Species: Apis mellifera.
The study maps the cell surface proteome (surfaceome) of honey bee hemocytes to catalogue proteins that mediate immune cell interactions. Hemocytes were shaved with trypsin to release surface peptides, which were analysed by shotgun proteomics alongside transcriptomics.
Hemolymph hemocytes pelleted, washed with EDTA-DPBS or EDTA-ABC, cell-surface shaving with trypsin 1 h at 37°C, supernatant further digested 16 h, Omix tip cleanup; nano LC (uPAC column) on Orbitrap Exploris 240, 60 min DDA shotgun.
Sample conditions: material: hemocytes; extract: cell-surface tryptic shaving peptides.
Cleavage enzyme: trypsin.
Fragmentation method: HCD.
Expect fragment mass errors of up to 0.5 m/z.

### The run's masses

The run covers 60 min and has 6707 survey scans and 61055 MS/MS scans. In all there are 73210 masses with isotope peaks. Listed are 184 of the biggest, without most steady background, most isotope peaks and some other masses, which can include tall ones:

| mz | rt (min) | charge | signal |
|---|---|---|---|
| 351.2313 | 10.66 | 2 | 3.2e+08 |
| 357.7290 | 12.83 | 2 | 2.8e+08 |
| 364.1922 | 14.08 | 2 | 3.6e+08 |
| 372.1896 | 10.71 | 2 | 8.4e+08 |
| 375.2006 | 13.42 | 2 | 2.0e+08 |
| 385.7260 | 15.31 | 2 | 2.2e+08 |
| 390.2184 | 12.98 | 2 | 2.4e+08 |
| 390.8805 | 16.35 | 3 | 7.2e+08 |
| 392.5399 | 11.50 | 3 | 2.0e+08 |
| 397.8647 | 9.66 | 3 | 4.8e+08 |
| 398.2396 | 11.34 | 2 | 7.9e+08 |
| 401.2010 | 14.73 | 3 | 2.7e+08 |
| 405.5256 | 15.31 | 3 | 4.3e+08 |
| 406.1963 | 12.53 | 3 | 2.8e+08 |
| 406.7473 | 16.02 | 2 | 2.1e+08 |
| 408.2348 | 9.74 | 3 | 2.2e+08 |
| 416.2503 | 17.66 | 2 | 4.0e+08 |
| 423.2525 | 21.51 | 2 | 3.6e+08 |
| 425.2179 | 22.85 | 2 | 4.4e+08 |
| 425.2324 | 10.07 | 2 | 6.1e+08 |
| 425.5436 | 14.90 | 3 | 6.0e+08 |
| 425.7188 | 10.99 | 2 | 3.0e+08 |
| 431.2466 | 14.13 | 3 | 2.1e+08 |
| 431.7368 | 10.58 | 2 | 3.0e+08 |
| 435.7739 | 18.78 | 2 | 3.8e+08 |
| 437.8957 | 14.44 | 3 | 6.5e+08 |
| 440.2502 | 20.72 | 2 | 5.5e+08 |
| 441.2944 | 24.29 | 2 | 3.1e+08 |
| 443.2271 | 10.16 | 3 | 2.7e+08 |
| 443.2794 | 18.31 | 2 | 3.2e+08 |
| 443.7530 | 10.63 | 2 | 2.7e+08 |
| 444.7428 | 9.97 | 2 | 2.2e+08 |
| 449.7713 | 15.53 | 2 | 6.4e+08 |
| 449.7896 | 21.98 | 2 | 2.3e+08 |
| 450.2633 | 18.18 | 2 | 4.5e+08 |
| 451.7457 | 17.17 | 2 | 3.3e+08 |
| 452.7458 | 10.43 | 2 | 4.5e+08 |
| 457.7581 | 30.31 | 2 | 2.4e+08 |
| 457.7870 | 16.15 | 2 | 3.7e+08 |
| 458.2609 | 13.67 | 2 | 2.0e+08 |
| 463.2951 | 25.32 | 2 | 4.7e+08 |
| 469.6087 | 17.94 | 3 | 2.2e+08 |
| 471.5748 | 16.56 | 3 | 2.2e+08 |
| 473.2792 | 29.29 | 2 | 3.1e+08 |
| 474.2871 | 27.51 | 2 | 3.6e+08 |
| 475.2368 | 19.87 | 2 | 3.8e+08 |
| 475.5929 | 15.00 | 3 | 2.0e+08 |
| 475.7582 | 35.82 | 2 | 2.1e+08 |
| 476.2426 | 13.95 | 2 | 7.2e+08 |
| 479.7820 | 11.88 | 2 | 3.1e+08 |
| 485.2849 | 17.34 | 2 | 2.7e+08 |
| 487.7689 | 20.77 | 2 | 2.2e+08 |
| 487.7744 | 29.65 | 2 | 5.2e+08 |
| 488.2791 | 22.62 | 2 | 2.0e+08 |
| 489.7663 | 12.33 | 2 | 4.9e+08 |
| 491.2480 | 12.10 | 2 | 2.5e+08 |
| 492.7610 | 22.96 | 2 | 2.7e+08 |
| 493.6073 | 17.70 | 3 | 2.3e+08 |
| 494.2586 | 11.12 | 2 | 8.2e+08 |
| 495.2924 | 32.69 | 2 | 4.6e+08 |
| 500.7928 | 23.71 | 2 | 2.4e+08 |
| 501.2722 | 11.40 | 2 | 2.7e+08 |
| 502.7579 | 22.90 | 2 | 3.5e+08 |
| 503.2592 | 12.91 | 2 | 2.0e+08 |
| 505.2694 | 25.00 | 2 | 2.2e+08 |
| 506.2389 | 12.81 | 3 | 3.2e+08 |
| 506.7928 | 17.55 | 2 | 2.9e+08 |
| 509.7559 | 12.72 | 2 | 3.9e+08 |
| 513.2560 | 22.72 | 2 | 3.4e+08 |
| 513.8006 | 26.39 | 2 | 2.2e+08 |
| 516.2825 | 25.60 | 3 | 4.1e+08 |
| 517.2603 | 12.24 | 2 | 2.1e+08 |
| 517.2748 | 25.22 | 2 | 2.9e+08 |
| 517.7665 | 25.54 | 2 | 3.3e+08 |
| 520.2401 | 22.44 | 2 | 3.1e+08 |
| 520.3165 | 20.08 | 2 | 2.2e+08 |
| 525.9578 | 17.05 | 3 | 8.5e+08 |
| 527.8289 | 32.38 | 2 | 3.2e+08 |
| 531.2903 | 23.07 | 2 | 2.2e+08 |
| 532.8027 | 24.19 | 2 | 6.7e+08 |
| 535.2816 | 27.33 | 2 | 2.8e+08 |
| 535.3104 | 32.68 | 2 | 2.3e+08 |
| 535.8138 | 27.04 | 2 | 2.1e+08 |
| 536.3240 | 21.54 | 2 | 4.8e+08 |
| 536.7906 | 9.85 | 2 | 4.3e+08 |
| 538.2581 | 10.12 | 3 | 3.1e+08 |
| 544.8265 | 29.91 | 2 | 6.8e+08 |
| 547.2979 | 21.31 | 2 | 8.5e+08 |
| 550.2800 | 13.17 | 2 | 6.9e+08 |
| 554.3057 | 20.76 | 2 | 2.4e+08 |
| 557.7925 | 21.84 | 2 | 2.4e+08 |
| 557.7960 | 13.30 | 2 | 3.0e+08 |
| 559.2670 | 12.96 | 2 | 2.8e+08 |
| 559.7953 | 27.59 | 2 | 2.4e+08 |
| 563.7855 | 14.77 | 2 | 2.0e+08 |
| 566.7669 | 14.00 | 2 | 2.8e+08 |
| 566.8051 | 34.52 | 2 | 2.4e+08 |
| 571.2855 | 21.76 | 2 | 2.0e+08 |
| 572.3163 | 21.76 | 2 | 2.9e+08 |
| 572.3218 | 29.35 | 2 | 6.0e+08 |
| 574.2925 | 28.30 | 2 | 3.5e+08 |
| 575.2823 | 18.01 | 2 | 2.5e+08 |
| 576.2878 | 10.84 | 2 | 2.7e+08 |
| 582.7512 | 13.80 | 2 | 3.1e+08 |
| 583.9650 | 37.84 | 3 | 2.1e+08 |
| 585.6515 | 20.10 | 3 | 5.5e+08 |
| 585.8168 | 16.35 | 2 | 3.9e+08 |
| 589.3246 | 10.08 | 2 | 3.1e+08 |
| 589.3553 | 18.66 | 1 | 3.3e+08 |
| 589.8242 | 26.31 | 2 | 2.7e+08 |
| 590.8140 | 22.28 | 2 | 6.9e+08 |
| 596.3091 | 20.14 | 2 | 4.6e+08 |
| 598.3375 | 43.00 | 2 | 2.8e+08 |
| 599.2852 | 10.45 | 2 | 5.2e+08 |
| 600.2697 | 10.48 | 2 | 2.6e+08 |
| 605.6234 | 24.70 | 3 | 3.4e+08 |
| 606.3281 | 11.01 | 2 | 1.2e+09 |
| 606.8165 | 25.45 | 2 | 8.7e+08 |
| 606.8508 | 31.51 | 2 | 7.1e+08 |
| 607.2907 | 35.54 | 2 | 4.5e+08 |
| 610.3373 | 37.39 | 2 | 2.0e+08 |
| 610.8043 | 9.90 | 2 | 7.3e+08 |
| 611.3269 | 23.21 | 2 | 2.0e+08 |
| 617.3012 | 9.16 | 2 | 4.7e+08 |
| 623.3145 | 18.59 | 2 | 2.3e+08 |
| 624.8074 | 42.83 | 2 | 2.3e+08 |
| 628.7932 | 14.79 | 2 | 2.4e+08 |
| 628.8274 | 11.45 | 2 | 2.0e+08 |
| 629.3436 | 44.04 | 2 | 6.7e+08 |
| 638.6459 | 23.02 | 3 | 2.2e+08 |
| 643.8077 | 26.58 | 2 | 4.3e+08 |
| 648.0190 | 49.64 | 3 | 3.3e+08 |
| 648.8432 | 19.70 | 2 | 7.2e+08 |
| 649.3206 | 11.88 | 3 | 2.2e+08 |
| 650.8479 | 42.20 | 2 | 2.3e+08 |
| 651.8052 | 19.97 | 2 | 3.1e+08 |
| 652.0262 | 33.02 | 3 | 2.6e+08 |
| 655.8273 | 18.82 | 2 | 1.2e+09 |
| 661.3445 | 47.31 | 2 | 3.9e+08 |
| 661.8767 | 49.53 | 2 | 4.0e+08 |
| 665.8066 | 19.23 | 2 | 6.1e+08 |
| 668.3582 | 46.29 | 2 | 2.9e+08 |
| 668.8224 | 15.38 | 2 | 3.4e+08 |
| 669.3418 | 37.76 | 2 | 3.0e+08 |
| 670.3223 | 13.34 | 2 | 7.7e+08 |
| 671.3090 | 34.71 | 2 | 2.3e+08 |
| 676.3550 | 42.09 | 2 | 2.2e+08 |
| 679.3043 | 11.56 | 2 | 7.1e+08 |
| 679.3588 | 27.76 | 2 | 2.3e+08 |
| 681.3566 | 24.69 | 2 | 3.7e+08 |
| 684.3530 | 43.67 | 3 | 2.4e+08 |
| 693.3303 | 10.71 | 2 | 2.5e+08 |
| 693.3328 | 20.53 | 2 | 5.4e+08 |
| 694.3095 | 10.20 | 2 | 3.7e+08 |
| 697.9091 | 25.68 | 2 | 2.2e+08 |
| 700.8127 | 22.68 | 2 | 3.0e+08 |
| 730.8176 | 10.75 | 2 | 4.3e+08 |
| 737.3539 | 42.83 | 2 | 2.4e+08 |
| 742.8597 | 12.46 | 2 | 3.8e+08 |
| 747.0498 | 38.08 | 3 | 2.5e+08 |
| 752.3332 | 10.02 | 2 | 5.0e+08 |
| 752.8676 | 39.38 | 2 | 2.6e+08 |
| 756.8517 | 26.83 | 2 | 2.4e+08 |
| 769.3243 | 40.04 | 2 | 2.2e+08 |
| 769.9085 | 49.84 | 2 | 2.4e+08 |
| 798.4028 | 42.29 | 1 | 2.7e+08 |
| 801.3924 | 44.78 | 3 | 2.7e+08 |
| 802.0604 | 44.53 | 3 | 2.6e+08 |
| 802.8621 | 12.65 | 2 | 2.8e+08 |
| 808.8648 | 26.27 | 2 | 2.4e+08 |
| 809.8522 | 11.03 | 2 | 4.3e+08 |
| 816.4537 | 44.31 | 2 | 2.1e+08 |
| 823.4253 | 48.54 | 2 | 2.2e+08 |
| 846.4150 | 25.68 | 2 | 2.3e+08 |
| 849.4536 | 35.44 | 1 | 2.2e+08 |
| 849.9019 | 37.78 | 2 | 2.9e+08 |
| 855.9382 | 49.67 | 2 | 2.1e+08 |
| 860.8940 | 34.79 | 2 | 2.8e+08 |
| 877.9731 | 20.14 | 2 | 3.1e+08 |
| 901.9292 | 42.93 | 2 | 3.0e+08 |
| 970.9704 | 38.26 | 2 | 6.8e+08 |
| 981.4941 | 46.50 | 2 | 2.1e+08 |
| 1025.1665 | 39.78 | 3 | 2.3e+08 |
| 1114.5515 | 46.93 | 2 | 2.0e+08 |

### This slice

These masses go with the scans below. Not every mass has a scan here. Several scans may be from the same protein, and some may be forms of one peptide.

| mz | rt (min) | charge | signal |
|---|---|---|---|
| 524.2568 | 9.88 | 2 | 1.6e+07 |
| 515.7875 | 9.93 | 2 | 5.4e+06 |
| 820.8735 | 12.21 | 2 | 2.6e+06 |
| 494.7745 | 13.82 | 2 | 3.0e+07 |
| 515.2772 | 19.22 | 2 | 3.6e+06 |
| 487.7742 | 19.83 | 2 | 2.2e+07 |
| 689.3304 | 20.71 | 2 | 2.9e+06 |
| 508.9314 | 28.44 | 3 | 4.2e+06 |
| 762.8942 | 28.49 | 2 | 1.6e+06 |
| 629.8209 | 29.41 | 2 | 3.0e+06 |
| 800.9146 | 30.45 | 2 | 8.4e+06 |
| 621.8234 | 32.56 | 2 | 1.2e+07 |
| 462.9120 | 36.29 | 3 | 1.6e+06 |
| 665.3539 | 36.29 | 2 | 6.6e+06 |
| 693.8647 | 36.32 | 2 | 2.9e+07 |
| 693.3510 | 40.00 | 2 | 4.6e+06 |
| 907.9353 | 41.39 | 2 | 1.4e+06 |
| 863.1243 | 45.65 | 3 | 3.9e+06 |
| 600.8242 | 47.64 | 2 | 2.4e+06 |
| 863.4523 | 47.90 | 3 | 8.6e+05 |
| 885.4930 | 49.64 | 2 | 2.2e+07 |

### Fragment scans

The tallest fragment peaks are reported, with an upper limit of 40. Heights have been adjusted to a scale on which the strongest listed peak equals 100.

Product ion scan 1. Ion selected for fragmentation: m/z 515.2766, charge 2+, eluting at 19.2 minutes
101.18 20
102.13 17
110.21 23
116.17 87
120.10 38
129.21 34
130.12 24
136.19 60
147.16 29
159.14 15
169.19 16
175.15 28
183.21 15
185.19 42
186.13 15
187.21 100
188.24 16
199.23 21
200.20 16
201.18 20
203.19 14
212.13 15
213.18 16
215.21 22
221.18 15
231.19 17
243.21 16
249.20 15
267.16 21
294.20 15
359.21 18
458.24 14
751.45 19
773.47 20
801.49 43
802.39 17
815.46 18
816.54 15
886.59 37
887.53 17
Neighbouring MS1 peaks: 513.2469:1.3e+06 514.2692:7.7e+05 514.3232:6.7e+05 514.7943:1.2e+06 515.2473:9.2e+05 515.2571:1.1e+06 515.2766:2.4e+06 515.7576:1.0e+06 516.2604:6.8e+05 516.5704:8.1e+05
Matched peaks: 147.16 y1 +K, 815.46 y6, 215.21 b2 +DV, 129.21 y1-H2O, 187.21 a2, 110.21 Imm-H, 120.10 Imm-F
Suggested sequence: DVFHERVK, very weak
Source protein: Sorting nexin-2 (LOC725492, A0A7M7MH00), if the peptide is right

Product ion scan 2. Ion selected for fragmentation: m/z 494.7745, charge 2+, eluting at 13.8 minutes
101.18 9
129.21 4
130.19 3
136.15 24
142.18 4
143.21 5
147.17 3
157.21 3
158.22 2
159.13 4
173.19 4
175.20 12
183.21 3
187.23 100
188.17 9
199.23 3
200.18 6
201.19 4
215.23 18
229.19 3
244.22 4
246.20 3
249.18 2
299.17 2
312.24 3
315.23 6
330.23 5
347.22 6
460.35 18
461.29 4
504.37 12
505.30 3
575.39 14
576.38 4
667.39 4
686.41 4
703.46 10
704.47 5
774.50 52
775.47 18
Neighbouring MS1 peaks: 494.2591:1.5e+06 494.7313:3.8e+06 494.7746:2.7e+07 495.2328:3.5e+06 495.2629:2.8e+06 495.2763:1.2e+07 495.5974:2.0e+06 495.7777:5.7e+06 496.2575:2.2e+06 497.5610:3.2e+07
Matched peaks: 175.20 y1 +R, 246.20 y2 +A, 347.22 y3 +T, 460.35 y4 +I, 575.39 y5 +D, 703.46 y6 +Q, 774.50 y7 +A, 215.23 b2 +TI, 157.21 y1-H2O, 229.19 y2-NH3, 330.23 y3-NH3, 686.41 y6-NH3, 187.23 a2, 461.29 y4 M+1, 576.38 y5 M+1, 704.47 y6 M+1, 775.47 y7 M+1
Suggested sequence: TIAQDITAR, very strong
Source protein: Fumarylacetoacetate hydrolase domain-containing protein 2A isoform X1 (LOC410635, A0A7M7GA24)

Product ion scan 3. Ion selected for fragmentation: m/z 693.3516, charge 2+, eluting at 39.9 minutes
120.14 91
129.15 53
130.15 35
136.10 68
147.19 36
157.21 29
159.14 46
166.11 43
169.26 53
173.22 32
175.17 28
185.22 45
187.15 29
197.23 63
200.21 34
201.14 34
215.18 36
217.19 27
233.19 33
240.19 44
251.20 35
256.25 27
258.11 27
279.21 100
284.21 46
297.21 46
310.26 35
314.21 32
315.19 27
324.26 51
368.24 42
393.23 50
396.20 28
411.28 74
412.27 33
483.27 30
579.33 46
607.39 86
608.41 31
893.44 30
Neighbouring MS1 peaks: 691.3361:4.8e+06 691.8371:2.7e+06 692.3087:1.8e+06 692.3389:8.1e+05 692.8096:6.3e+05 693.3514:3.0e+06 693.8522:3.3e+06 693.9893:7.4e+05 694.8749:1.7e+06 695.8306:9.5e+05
Matched peaks: 166.11 y1 +F, 279.21 y2 +I, 258.11 b2 +EQ, 240.19 b2-H2O, 297.21 b3-H2O, 396.20 b4-H2O, 483.27 b5-H2O, 893.44 b9-H2O, 120.14 Imm-F
Suggested sequence: EQGVSPPESPVIF, strong
Source protein: Fumarylacetoacetate hydrolase domain-containing protein 2A isoform X1 (LOC410635, A0A7M7GA24)

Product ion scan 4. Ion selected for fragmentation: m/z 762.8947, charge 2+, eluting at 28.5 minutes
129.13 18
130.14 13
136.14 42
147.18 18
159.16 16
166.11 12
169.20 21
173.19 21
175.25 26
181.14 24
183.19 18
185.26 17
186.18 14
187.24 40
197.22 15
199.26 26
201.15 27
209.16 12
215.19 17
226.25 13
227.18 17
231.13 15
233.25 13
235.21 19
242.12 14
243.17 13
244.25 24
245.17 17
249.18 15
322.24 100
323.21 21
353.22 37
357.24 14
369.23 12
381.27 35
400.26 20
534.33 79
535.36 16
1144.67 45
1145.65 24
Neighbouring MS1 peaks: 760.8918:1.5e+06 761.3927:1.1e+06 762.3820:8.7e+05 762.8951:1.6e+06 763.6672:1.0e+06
Matched peaks: 175.25 y1 +R, 322.24 y2 +F, 534.33 y4 +PD, 1144.67 y10, 173.19 b2 +TA, 244.25 b3 +A, 381.27 b4 +H, 226.25 b3-H2O, 227.18 b3-NH3, 353.22 a4, 535.36 y4 M+1, 1145.65 y10 M+1
Suggested sequence: TAAHPVLSVDPDFR, strong
Source protein: Sorting nexin-2 (LOC725492, A0A7M7MH00)

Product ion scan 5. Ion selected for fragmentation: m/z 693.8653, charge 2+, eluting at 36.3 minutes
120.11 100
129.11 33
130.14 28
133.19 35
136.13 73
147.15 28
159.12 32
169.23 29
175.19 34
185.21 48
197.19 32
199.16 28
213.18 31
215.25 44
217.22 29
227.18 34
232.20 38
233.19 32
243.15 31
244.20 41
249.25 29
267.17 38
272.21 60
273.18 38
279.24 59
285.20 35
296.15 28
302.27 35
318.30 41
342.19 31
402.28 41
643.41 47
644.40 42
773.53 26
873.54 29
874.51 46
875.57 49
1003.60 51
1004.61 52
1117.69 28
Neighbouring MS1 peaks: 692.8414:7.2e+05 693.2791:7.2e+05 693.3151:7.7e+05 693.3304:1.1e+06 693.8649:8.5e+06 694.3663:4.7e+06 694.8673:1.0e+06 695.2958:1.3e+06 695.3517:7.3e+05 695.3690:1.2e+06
Matched peaks: 175.19 y1 +R, 232.20 y2 +G, 402.28 y4 +GL, 643.41 y6 +IQ, 873.54 y8 +TE, 272.21 b3 +GDV, 244.20 a3
Suggested sequence: GDVLETEIQGLGR, very strong
Source protein: Fumarylacetoacetate hydrolase domain-containing protein 2A isoform X1 (LOC410635, A0A7M7GA24)

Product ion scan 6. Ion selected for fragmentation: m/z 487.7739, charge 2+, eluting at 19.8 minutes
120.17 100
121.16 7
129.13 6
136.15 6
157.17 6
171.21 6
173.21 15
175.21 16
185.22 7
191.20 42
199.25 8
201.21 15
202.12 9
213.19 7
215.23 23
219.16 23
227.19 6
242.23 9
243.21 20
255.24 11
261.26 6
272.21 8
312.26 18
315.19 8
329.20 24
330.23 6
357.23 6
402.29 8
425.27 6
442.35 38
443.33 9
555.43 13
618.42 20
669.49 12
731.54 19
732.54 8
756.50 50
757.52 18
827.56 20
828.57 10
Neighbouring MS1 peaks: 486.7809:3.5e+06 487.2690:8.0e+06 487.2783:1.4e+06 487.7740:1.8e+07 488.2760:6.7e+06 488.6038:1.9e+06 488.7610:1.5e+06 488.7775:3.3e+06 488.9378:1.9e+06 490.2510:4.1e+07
Matched peaks: 175.21 y1 +R, 272.21 y2 +P, 329.20 y3 +G, 442.35 y4 +I, 555.43 y5 +I, 669.49 y6 +N, 756.50 y7 +S, 827.56 y8 +A, 219.16 b2 +FA, 157.17 y1-H2O, 255.24 y2-NH3, 312.26 y3-NH3, 425.27 y4-NH3, 201.21 b2-H2O, 402.29 b4-H2O, 191.20 a2, 618.42 a6, 443.33 y4 M+1, 757.52 y7 M+1, 828.57 y8 M+1
Suggested sequence: FASNIIGPR, very strong
Source protein: Fumarylacetoacetate hydrolase domain-containing protein 2A isoform X1 (LOC410635, A0A7M7GA24)

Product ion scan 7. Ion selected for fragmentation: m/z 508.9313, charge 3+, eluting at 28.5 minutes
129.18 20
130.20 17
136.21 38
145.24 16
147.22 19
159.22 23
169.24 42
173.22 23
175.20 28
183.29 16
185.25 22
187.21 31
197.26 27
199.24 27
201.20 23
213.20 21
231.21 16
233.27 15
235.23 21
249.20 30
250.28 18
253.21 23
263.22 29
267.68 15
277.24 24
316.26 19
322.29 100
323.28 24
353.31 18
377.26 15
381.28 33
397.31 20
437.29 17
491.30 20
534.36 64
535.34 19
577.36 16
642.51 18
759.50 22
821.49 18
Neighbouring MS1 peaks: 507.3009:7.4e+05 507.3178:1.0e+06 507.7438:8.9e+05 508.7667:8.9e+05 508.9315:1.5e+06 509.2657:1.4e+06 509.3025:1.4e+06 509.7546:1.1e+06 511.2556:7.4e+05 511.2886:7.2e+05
Same neutral mass as scan 4, at another charge and at about the same time. Shared peaks include that scan's b2, b4, y1, y2 and y4.
Matched peaks: 175.20 y1 +R, 322.29 y2 +F, 437.29 y3 +D, 534.36 y4 +P, 267.68 y4++, 173.22 b2 +TA, 381.28 b4 +AH, 577.36 b6 +PV, 759.50 b8-H2O, 145.24 a2, 353.31 a4, 535.34 y4 M+1
Suggested sequence: TAAHPVLSVDPDFR, very strong
Source protein: Sorting nexin-2 (LOC725492, A0A7M7MH00)

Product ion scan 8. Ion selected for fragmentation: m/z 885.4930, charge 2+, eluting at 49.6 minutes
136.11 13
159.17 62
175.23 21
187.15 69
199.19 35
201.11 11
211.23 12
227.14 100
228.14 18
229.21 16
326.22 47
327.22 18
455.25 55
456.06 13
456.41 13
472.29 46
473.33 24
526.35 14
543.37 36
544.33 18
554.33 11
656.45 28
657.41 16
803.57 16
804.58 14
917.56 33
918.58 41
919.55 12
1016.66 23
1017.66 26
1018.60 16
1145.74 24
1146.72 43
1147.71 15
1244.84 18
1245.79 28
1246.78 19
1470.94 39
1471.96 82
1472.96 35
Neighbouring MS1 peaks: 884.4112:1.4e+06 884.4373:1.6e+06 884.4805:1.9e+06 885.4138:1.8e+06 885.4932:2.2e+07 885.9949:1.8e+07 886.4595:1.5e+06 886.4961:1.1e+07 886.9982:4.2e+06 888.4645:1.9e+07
Matched peaks: 175.23 y1 +R, 472.29 y4 +PVT, 543.37 y5 +A, 656.45 y6 +L, 803.57 y7 +F, 917.56 y8 +N, 1016.66 y9 +V, 1145.74 y10 +E, 1244.84 y11 +V, 1470.94 y13 +PE, 187.15 b2 +SV, 526.35 b5 +IPE, 159.17 a2, 657.41 y6 M+1
Suggested sequence: SVIPEVEVNFLAPVTR, very strong
Source protein: Fumarylacetoacetate hydrolase domain-containing protein 2A isoform X1 (LOC410635, A0A7M7GA24)

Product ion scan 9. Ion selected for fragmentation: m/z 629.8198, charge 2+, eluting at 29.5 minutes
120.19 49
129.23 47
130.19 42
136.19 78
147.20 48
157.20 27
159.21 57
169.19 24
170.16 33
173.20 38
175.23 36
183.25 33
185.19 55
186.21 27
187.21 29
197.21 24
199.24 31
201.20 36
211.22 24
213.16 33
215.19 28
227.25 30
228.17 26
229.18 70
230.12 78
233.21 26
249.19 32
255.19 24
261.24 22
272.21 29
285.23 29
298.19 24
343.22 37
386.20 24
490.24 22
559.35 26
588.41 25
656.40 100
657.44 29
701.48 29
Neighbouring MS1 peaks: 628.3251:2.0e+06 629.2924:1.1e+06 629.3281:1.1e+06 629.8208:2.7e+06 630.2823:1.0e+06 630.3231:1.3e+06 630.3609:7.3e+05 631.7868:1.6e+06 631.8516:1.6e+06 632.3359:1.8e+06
Matched peaks: 147.20 y1 +K, 559.35 y5, 656.40 y6 +P, 230.12 b2 +DN, 343.22 b3 +I, 490.24 b4 +M[Oxidation], 129.23 y1-H2O, 213.16 b2-NH3, 657.44 y6 M+1
Suggested sequence: DNIM[Oxidation]LPPISDK, very strong
Source protein: Fumarylacetoacetate hydrolase domain-containing protein 2A isoform X1 (LOC410635, A0A7M7GA24)

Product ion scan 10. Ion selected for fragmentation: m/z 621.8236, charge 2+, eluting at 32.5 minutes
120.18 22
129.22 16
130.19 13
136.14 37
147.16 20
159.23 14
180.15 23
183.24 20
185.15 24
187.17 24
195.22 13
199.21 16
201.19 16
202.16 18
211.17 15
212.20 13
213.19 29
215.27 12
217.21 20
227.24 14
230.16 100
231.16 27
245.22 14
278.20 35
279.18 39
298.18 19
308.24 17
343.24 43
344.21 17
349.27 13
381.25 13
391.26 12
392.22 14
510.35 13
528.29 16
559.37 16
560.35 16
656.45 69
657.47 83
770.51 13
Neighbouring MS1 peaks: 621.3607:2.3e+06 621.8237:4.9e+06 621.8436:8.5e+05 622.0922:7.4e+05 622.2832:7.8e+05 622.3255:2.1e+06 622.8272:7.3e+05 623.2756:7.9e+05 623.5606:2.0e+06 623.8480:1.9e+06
Compared with scan 9, this peptide measures about 15.99 Da lighter. Shared peaks include that scan's b2, b3, y1, y5 and y6.
Matched peaks: 147.16 y1 +K, 349.27 y3 +SD, 559.37 y5 +PI, 656.45 y6 +P, 230.16 b2 +DN, 343.24 b3 +I, 129.22 y1-H2O, 245.22 y2-NH3, 213.19 b2-NH3, 202.16 a2
Suggested sequence: DNIMLPPISDK, very strong
Source protein: Fumarylacetoacetate hydrolase domain-containing protein 2A isoform X1 (LOC410635, A0A7M7GA24)

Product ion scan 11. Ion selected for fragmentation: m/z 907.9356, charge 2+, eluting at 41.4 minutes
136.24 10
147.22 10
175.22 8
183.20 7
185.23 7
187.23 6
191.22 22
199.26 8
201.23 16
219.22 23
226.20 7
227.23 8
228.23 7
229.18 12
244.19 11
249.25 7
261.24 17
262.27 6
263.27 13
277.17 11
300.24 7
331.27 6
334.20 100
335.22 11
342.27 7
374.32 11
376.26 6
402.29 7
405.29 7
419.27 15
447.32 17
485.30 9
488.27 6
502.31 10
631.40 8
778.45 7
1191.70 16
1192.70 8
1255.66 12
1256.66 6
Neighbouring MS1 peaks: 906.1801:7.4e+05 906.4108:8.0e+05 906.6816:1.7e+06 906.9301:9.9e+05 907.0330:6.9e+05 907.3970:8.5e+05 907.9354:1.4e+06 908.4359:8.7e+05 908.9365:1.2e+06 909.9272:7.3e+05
Matched peaks: 147.22 y1 +K, 261.24 y2 +N, 374.32 y3 +I, 502.31 y4 +Q, 631.40 y5 +E, 778.45 y6 +F, 1255.66 y10, 219.22 b2 +AF, 334.20 b3 +D, 447.32 b4 +L, 244.19 y2-NH3, 485.30 y4-NH3, 201.23 b2-H2O, 191.22 a2, 419.27 a4, 1256.66 y10 M+1
Suggested sequence: AFDLISNEM[Oxidation]FEQINK, very strong
Source protein: Complex III subunit 9 (100578782, A0A7M7LT84)

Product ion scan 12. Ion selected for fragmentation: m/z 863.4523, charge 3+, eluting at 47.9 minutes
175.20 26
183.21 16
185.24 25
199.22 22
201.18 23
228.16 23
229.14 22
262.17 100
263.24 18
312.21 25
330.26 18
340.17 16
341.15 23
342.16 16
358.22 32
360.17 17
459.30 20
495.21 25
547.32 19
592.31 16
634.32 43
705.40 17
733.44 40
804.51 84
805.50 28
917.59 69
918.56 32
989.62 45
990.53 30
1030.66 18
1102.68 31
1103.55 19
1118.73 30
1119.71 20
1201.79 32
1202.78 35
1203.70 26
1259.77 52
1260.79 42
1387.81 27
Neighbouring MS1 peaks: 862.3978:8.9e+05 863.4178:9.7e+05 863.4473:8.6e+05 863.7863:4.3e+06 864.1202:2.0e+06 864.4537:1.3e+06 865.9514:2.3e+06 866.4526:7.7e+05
Matched peaks: 175.20 y1 +R, 262.17 y2 +S, 547.32 y5 +AVD, 634.32 y6 +S, 733.44 y7 +V, 804.51 y8 +A, 917.59 y9 +I, 1030.66 y10 +I, 1202.78 y12 +GD, 1259.77 y13 +G, 1387.81 y14 +Q, 228.16 b5++, 592.31 b6 +H, 705.40 b7 +L, 989.62 b10 +GVQ, 495.21 b10++, 1102.68 b11 +L, 1201.79 b12 +V, 360.17 y3-NH3, 459.30 y4-NH3 or y9++, 805.50 y8 M+1, 918.56 y9 M+1, 990.53 b10 M+1, 1103.55 b11 M+1, 1203.70 y12 M+1, 1260.79 y13 M+1
Suggested sequence: N[Deamidated]GGPQHLGVQLVQGGDIIAVSAVDSR, weak; NGGPQ[Deamidated]HLGVQLVQGGDIIAVSAVDSR, weak
Source protein: Fumarylacetoacetate hydrolase domain-containing protein 2A isoform X1 (LOC410635, A0A7M7GA24)

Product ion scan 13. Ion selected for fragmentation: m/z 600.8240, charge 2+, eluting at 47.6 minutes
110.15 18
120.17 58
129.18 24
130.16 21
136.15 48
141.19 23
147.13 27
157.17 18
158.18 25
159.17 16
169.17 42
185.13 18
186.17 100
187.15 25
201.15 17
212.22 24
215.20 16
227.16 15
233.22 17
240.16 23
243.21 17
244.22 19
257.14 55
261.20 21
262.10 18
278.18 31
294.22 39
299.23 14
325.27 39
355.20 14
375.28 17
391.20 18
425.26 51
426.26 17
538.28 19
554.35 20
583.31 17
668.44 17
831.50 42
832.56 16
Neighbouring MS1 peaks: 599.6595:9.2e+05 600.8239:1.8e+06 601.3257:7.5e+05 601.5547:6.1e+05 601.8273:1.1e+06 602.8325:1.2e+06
Matched peaks: 147.13 y1 +K, 294.22 y2 +F, 554.35 y4 +FI, 668.44 y5 +N, 831.50 y6 +Y, 186.17 b2 +AN, 257.14 b3 +A, 129.18 y1-H2O, 169.17 b2-NH3, 240.16 b3-NH3, 158.18 a2, 120.17 Imm-F, 136.15 Imm-Y, 832.56 y6 M+1
Suggested sequence: ANALYNFIFK, very strong
Source protein: Complex III subunit 9 (100578782, A0A7M7LT84)

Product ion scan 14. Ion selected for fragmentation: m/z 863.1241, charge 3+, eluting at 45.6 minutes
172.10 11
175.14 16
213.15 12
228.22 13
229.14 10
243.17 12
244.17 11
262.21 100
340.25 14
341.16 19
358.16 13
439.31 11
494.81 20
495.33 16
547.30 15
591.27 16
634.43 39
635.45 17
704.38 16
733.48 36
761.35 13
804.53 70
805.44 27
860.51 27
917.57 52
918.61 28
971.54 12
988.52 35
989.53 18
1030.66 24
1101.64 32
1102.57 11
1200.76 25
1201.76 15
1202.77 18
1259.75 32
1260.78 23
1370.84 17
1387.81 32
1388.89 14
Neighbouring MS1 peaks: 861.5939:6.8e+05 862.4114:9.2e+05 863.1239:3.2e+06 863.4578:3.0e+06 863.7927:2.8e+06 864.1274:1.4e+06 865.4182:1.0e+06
Matched peaks: 175.14 y1 +R, 262.21 y2 +S, 547.30 y5 +AVD, 634.43 y6 +S, 733.48 y7 +V, 804.53 y8 +A, 917.57 y9 +I, 1030.66 y10 +I, 1202.77 y12 +GD, 1259.75 y13 +G, 1387.81 y14 +Q, 172.10 b2 +NG, 591.27 b6, 704.38 b7 +L, 761.35 b8 +G, 860.51 b9 +V, 988.52 b10 +Q, 494.81 b10++, 1101.64 b11 +L, 1200.76 b12 +V, 971.54 b10-NH3, 635.45 y6 M+1, 805.44 y8 M+1, 918.61 y9 M+1, 989.53 b10 M+1, 1102.57 b11 M+1, 1201.76 b12 M+1, 1260.78 y13 M+1, 1388.89 y14 M+1
Suggested sequence: NGGPQHLGVQLVQGGDIIAVSAVDSR, very strong
Source protein: Fumarylacetoacetate hydrolase domain-containing protein 2A isoform X1 (LOC410635, A0A7M7GA24)

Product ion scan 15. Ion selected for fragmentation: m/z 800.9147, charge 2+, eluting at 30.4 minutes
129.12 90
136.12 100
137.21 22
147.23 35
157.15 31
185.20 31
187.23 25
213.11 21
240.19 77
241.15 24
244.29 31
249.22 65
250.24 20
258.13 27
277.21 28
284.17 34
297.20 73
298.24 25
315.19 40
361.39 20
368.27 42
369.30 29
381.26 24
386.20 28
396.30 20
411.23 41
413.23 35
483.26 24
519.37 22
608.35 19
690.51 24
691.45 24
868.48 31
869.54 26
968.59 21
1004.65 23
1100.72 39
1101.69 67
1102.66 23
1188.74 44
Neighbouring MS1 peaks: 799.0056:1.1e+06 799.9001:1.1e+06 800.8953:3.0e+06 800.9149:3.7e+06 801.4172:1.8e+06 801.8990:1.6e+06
Matched peaks: 147.23 y1 +K, 381.26 y3 +FS, 690.51 y6 +PVI, 1100.72 y10, 258.13 b2 +EQ, 315.19 b3 +G, 129.12 y1-H2O, 240.19 b2-H2O, 297.20 b3-H2O, 396.30 b4-H2O, 483.26 b5-H2O, 386.20 a4
Suggested sequence: EQGVSPPESPVIFSK, strong
Source protein: Fumarylacetoacetate hydrolase domain-containing protein 2A isoform X1 (LOC410635, A0A7M7GA24)

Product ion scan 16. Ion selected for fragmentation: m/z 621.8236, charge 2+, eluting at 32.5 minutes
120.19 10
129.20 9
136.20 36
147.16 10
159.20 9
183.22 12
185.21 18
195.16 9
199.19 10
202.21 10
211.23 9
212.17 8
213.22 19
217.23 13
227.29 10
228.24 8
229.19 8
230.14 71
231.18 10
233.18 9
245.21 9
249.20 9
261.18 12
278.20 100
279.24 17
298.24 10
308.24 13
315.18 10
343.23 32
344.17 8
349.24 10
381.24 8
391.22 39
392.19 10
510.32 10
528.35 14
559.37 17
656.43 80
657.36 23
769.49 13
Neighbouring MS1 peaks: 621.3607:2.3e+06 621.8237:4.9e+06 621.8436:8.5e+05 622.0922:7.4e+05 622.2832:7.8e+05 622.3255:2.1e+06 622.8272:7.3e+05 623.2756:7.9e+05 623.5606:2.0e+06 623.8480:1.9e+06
Same precursor as scan 10 and at about the same time. Recurring here: scan 10's b2, b3, y1, y3, y5 and y6.
Matched peaks: 147.16 y1 +K, 349.24 y3 +SD, 559.37 y5 +PI, 656.43 y6 +P, 769.49 y7 +L, 230.14 b2 +DN, 343.23 b3 +I, 129.20 y1-H2O, 245.21 y2-NH3, 202.21 a2, 315.18 a3, 657.36 y6 M+1
Suggested sequence: DNIMLPPISDK, very strong
Source protein: Fumarylacetoacetate hydrolase domain-containing protein 2A isoform X1 (LOC410635, A0A7M7GA24)

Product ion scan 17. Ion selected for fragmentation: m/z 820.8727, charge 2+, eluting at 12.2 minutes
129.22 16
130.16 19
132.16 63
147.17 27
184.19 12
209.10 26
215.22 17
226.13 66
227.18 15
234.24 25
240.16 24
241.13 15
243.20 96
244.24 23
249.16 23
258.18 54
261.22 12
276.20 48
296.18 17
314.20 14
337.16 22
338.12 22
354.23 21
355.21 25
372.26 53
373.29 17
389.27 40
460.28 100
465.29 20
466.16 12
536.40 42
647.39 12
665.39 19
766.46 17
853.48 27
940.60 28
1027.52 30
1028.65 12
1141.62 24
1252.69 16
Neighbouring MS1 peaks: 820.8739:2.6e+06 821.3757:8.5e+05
Matched peaks: 147.17 y1 +K, 276.20 y2 +E, 389.27 y3 +I, 536.40 y4 +F, 665.39 y5 +E, 766.46 y6 +T, 853.48 y7 +S, 940.60 y8 +S, 1027.52 y9 +S, 1141.62 y10 +N, 243.20 b2 +NQ, 372.26 b3 +E, 129.22 y1-H2O, 130.16 y1-NH3, 258.18 y2-H2O, 647.39 y5-H2O, 226.13 b2-NH3, 354.23 b3-H2O, 355.21 b3-NH3, 215.22 a2, 1252.69 b11 or y11-NH3, 373.29 b3 M+1, 1028.65 y9 M+1
Suggested sequence: NQEQNSSSTEFIEK, very strong
Source protein: Sorting nexin-2 (LOC725492, A0A7M7MH00)

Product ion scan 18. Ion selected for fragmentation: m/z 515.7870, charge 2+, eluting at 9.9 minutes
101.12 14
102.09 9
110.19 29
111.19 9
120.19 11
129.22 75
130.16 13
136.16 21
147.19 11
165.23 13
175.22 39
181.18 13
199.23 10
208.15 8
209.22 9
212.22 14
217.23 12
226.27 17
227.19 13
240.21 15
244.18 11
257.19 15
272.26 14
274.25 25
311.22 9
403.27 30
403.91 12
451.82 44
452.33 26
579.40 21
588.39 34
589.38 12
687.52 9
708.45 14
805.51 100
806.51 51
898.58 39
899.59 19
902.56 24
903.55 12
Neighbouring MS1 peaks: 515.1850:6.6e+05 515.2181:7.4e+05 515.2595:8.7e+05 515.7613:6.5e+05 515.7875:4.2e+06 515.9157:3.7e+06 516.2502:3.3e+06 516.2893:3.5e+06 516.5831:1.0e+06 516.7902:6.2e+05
Matched peaks: 175.22 y1 +R, 579.40 y4 +YLQ, 708.45 y5 +E, 805.51 y6 +P, 403.27 y6++, 902.56 y7 +P, 451.82 y7++, 226.27 b2 +KP, 452.33 b4 +PE, 208.15 b2-H2O, 209.22 b2-NH3, 101.12 a1, 136.16 Imm-Y, 806.51 y6 M+1, 903.55 y7 M+1
Suggested sequence: KPPEYLQR, very strong
Source protein: Fumarylacetoacetate hydrolase domain-containing protein 2A isoform X1 (LOC410635, A0A7M7GA24)

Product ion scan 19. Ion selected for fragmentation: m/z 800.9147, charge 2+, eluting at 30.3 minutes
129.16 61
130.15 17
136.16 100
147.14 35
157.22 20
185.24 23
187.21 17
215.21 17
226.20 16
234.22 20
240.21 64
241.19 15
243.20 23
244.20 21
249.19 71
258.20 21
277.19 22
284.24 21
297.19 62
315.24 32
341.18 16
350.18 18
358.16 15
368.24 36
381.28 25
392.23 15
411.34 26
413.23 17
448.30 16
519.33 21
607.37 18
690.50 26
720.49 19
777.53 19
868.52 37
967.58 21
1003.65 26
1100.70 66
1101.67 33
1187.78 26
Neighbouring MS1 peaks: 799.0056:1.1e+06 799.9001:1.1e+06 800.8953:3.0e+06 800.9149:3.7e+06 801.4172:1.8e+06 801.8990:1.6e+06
Same precursor as scan 15 and at about the same time. The peaks in common include scan 15's b2, b3, y1, y3, y6 and y10.
Matched peaks: 147.14 y1 +K, 234.22 y2 +S, 381.28 y3 +F, 690.50 y6 +PVI, 777.53 y7 +S, 1003.65 y9 +PE, 1100.70 y10 +P, 1187.78 y11 +S, 258.20 b2 +EQ, 315.24 b3 +G, 129.16 y1-H2O, 240.21 b2-H2O, 297.19 b3-H2O, 1101.67 y10 M+1
Suggested sequence: EQGVSPPESPVIFSK, very strong
Source protein: Fumarylacetoacetate hydrolase domain-containing protein 2A isoform X1 (LOC410635, A0A7M7GA24)

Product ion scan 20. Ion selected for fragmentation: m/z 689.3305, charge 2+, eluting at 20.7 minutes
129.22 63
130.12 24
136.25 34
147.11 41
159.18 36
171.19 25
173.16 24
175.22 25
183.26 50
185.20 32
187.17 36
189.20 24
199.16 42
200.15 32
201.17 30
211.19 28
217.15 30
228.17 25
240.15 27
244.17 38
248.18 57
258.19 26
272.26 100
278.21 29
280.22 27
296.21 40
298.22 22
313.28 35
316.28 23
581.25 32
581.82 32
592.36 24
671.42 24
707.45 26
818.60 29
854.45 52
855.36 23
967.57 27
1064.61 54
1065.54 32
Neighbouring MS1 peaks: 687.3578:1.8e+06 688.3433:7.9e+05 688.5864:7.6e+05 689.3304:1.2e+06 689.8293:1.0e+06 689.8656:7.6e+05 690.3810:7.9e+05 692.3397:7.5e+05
Matched peaks: 147.11 y1 +K, 248.18 y2 +T, 592.36 y5 +TNE, 707.45 y6 +D, 854.45 y7 +F, 967.57 y8 +L, 1064.61 y9 +P, 581.25 y10++ +P, 217.15 b2 +ES, 671.42 b6, 129.22 y1-H2O, 199.16 b2-H2O, 296.21 b3-H2O, 189.20 a2, 855.36 y7 M+1, 1065.54 y9 M+1
Suggested sequence: ESPPLFDTNETK, very strong
Source protein: Sorting nexin-2 (LOC725492, A0A7M7MH00)

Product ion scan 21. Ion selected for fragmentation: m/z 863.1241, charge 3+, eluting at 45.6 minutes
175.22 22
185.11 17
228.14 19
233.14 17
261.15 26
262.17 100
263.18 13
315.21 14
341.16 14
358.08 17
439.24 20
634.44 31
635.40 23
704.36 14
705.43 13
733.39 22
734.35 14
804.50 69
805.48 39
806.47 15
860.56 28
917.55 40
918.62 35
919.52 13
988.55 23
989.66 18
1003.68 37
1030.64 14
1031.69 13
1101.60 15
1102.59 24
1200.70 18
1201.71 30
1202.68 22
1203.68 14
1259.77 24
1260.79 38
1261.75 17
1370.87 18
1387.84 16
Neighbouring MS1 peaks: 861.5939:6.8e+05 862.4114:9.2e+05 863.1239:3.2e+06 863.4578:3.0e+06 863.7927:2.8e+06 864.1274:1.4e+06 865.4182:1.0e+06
The same precursor as scan 14 and at about the same time. The peaks in common include scan 14's y6, y7, y8, y9, y10, y12, y13 and y14.
Matched peaks: 175.22 y1 +R, 262.17 y2 +S, 634.44 y6, 733.39 y7 +V, 804.50 y8 +A, 917.55 y9 +I, 1030.64 y10 +I, 1202.68 y12 +GD, 1259.77 y13 +G, 1387.84 y14 +Q, 704.36 b7, 860.56 b9 +GV, 988.55 b10 +Q, 1101.60 b11 +L, 1200.70 b12 +V, 805.48 y8 M+1, 989.66 b10 M+1, 1203.68 y12 M+1
Suggested sequence: NGGPQHLGVQLVQGGDIIAVSAVDSR, very strong
Source protein: Fumarylacetoacetate hydrolase domain-containing protein 2A isoform X1 (LOC410635, A0A7M7GA24)

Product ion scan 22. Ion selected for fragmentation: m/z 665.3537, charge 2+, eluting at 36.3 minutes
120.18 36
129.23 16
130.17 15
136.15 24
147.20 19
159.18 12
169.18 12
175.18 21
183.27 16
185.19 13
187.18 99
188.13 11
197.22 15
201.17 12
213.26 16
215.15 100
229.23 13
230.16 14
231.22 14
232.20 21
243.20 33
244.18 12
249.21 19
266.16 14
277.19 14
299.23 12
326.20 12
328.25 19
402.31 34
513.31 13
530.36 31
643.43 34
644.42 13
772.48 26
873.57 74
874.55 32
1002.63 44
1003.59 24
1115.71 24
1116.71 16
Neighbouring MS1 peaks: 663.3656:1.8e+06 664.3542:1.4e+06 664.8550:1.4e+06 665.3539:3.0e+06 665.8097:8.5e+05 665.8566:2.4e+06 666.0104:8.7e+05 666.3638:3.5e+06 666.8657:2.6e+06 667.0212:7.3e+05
Compared with scan 5, this peptide measures about 57.02 Da lighter. The two peak together, so the shorter may have broken off the longer in the ion source. Recurring here: that scan's y1, y2, y4, y6 and y8. Shifted by that mass: scan 5's b3 to 215.15 (b2 here).
Matched peaks: 175.18 y1 +R, 232.20 y2 +G, 402.31 y4 +GL, 530.36 y5 +Q, 643.43 y6 +I, 772.48 y7 +E, 873.57 y8 +T, 1002.63 y9 +E, 1115.71 y10 +L, 215.15 b2 +DV, 328.25 b3 +L, 513.31 y5-NH3, 197.22 b2-H2O, 187.18 a2, 644.42 y6 M+1, 874.55 y8 M+1, 1003.59 y9 M+1, 1116.71 y10 M+1
Suggested sequence: DVLETEIQGLGR, very strong
Source protein: Fumarylacetoacetate hydrolase domain-containing protein 2A isoform X1 (LOC410635, A0A7M7GA24)

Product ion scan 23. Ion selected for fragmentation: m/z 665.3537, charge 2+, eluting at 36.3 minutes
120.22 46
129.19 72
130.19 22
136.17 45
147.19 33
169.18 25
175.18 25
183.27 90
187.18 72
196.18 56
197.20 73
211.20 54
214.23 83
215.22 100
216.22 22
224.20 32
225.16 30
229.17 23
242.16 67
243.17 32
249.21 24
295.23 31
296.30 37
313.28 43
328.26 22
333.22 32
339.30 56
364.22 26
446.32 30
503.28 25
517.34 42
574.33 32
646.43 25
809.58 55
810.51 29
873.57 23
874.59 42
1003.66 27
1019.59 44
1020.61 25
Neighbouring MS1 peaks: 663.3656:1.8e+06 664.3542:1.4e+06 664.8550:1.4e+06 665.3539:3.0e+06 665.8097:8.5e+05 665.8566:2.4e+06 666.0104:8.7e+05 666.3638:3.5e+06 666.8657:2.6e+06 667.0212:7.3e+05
Matched peaks: 175.18 y1 +R, 873.57 y8, 215.22 b2 +DV, 328.26 b3 +L, 214.23 y2-H2O, 197.20 b2-H2O, 187.18 a2
Suggested sequence: DVLETEIQGLGR, very weak
Source protein: Fumarylacetoacetate hydrolase domain-containing protein 2A isoform X1 (LOC410635, A0A7M7GA24), if the peptide is right

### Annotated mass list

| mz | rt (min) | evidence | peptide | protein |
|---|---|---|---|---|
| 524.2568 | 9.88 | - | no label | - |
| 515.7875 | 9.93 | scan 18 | KPPEYLQR | Fumarylacetoacetate hydrolase domain-containing protein 2A isoform X1 (A0A7M7GA24) |
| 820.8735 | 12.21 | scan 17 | NQEQNSSSTEFIEK | Sorting nexin-2 (A0A7M7MH00) |
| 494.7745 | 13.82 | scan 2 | TIAQDITAR | Fumarylacetoacetate hydrolase domain-containing protein 2A isoform X1 (A0A7M7GA24) |
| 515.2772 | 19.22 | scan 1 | DVFHERVK (only a guess) | Sorting nexin-2 (A0A7M7MH00), if the peptide is right |
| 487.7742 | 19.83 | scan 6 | FASNIIGPR | Fumarylacetoacetate hydrolase domain-containing protein 2A isoform X1 (A0A7M7GA24) |
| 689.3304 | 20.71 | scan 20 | ESPPLFDTNETK | Sorting nexin-2 (A0A7M7MH00) |
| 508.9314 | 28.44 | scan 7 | TAAHPVLSVDPDFR | Sorting nexin-2 (A0A7M7MH00) |
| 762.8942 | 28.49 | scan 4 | TAAHPVLSVDPDFR | Sorting nexin-2 (A0A7M7MH00) |
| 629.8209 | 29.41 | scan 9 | DNIM[Oxidation]LPPISDK | Fumarylacetoacetate hydrolase domain-containing protein 2A isoform X1 (A0A7M7GA24) |
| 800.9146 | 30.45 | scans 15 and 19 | EQGVSPPESPVIFSK | Fumarylacetoacetate hydrolase domain-containing protein 2A isoform X1 (A0A7M7GA24) |
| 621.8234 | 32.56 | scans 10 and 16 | DNIMLPPISDK | Fumarylacetoacetate hydrolase domain-containing protein 2A isoform X1 (A0A7M7GA24) |
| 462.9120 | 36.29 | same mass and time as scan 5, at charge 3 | GDVLETEIQGLGR | Fumarylacetoacetate hydrolase domain-containing protein 2A isoform X1 (A0A7M7GA24) |
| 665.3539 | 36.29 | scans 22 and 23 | DVLETEIQGLGR | Fumarylacetoacetate hydrolase domain-containing protein 2A isoform X1 (A0A7M7GA24) |
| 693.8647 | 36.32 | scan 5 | GDVLETEIQGLGR | Fumarylacetoacetate hydrolase domain-containing protein 2A isoform X1 (A0A7M7GA24) |
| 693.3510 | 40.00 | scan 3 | EQGVSPPESPVIF | Fumarylacetoacetate hydrolase domain-containing protein 2A isoform X1 (A0A7M7GA24) |
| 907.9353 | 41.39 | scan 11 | AFDLISNEM[Oxidation]FEQINK | Complex III subunit 9 (A0A7M7LT84) |
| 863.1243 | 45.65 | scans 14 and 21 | NGGPQHLGVQLVQGGDIIAVSAVDSR | Fumarylacetoacetate hydrolase domain-containing protein 2A isoform X1 (A0A7M7GA24) |
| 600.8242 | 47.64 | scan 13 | ANALYNFIFK | Complex III subunit 9 (A0A7M7LT84) |
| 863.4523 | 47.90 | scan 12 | N[Deamidated]GGPQHLGVQLVQGGDIIAVSAVDSR (site uncertain) | Fumarylacetoacetate hydrolase domain-containing protein 2A isoform X1 (A0A7M7GA24) |
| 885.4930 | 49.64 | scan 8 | SVIPEVEVNFLAPVTR | Fumarylacetoacetate hydrolase domain-containing protein 2A isoform X1 (A0A7M7GA24) |

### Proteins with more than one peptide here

- Scans 2, 3, 5, 6, 8, 9, 10, 12, 14, 15, 16, 18, 19, 21 and 22: 10 peptides of Fumarylacetoacetate hydrolase domain-containing protein 2A isoform X1 (LOC410635, A0A7M7GA24). These scans cover residues 55-80, 120-135, 152-186, 217-225 and 320-340 of its 346 residues. Scan 23 may belong here too.
- Scans 4, 7, 17 and 20: 3 peptides of Sorting nexin-2 (LOC725492, A0A7M7MH00). These scans cover residues 6-17, 212-225 and 237-250 of its 511 residues. Scan 1 may belong here too.
- Scans 11 and 13: 2 peptides of Complex III subunit 9 (100578782, A0A7M7LT84). These scans cover residues 2-11 and 30-44 of its 58 residues.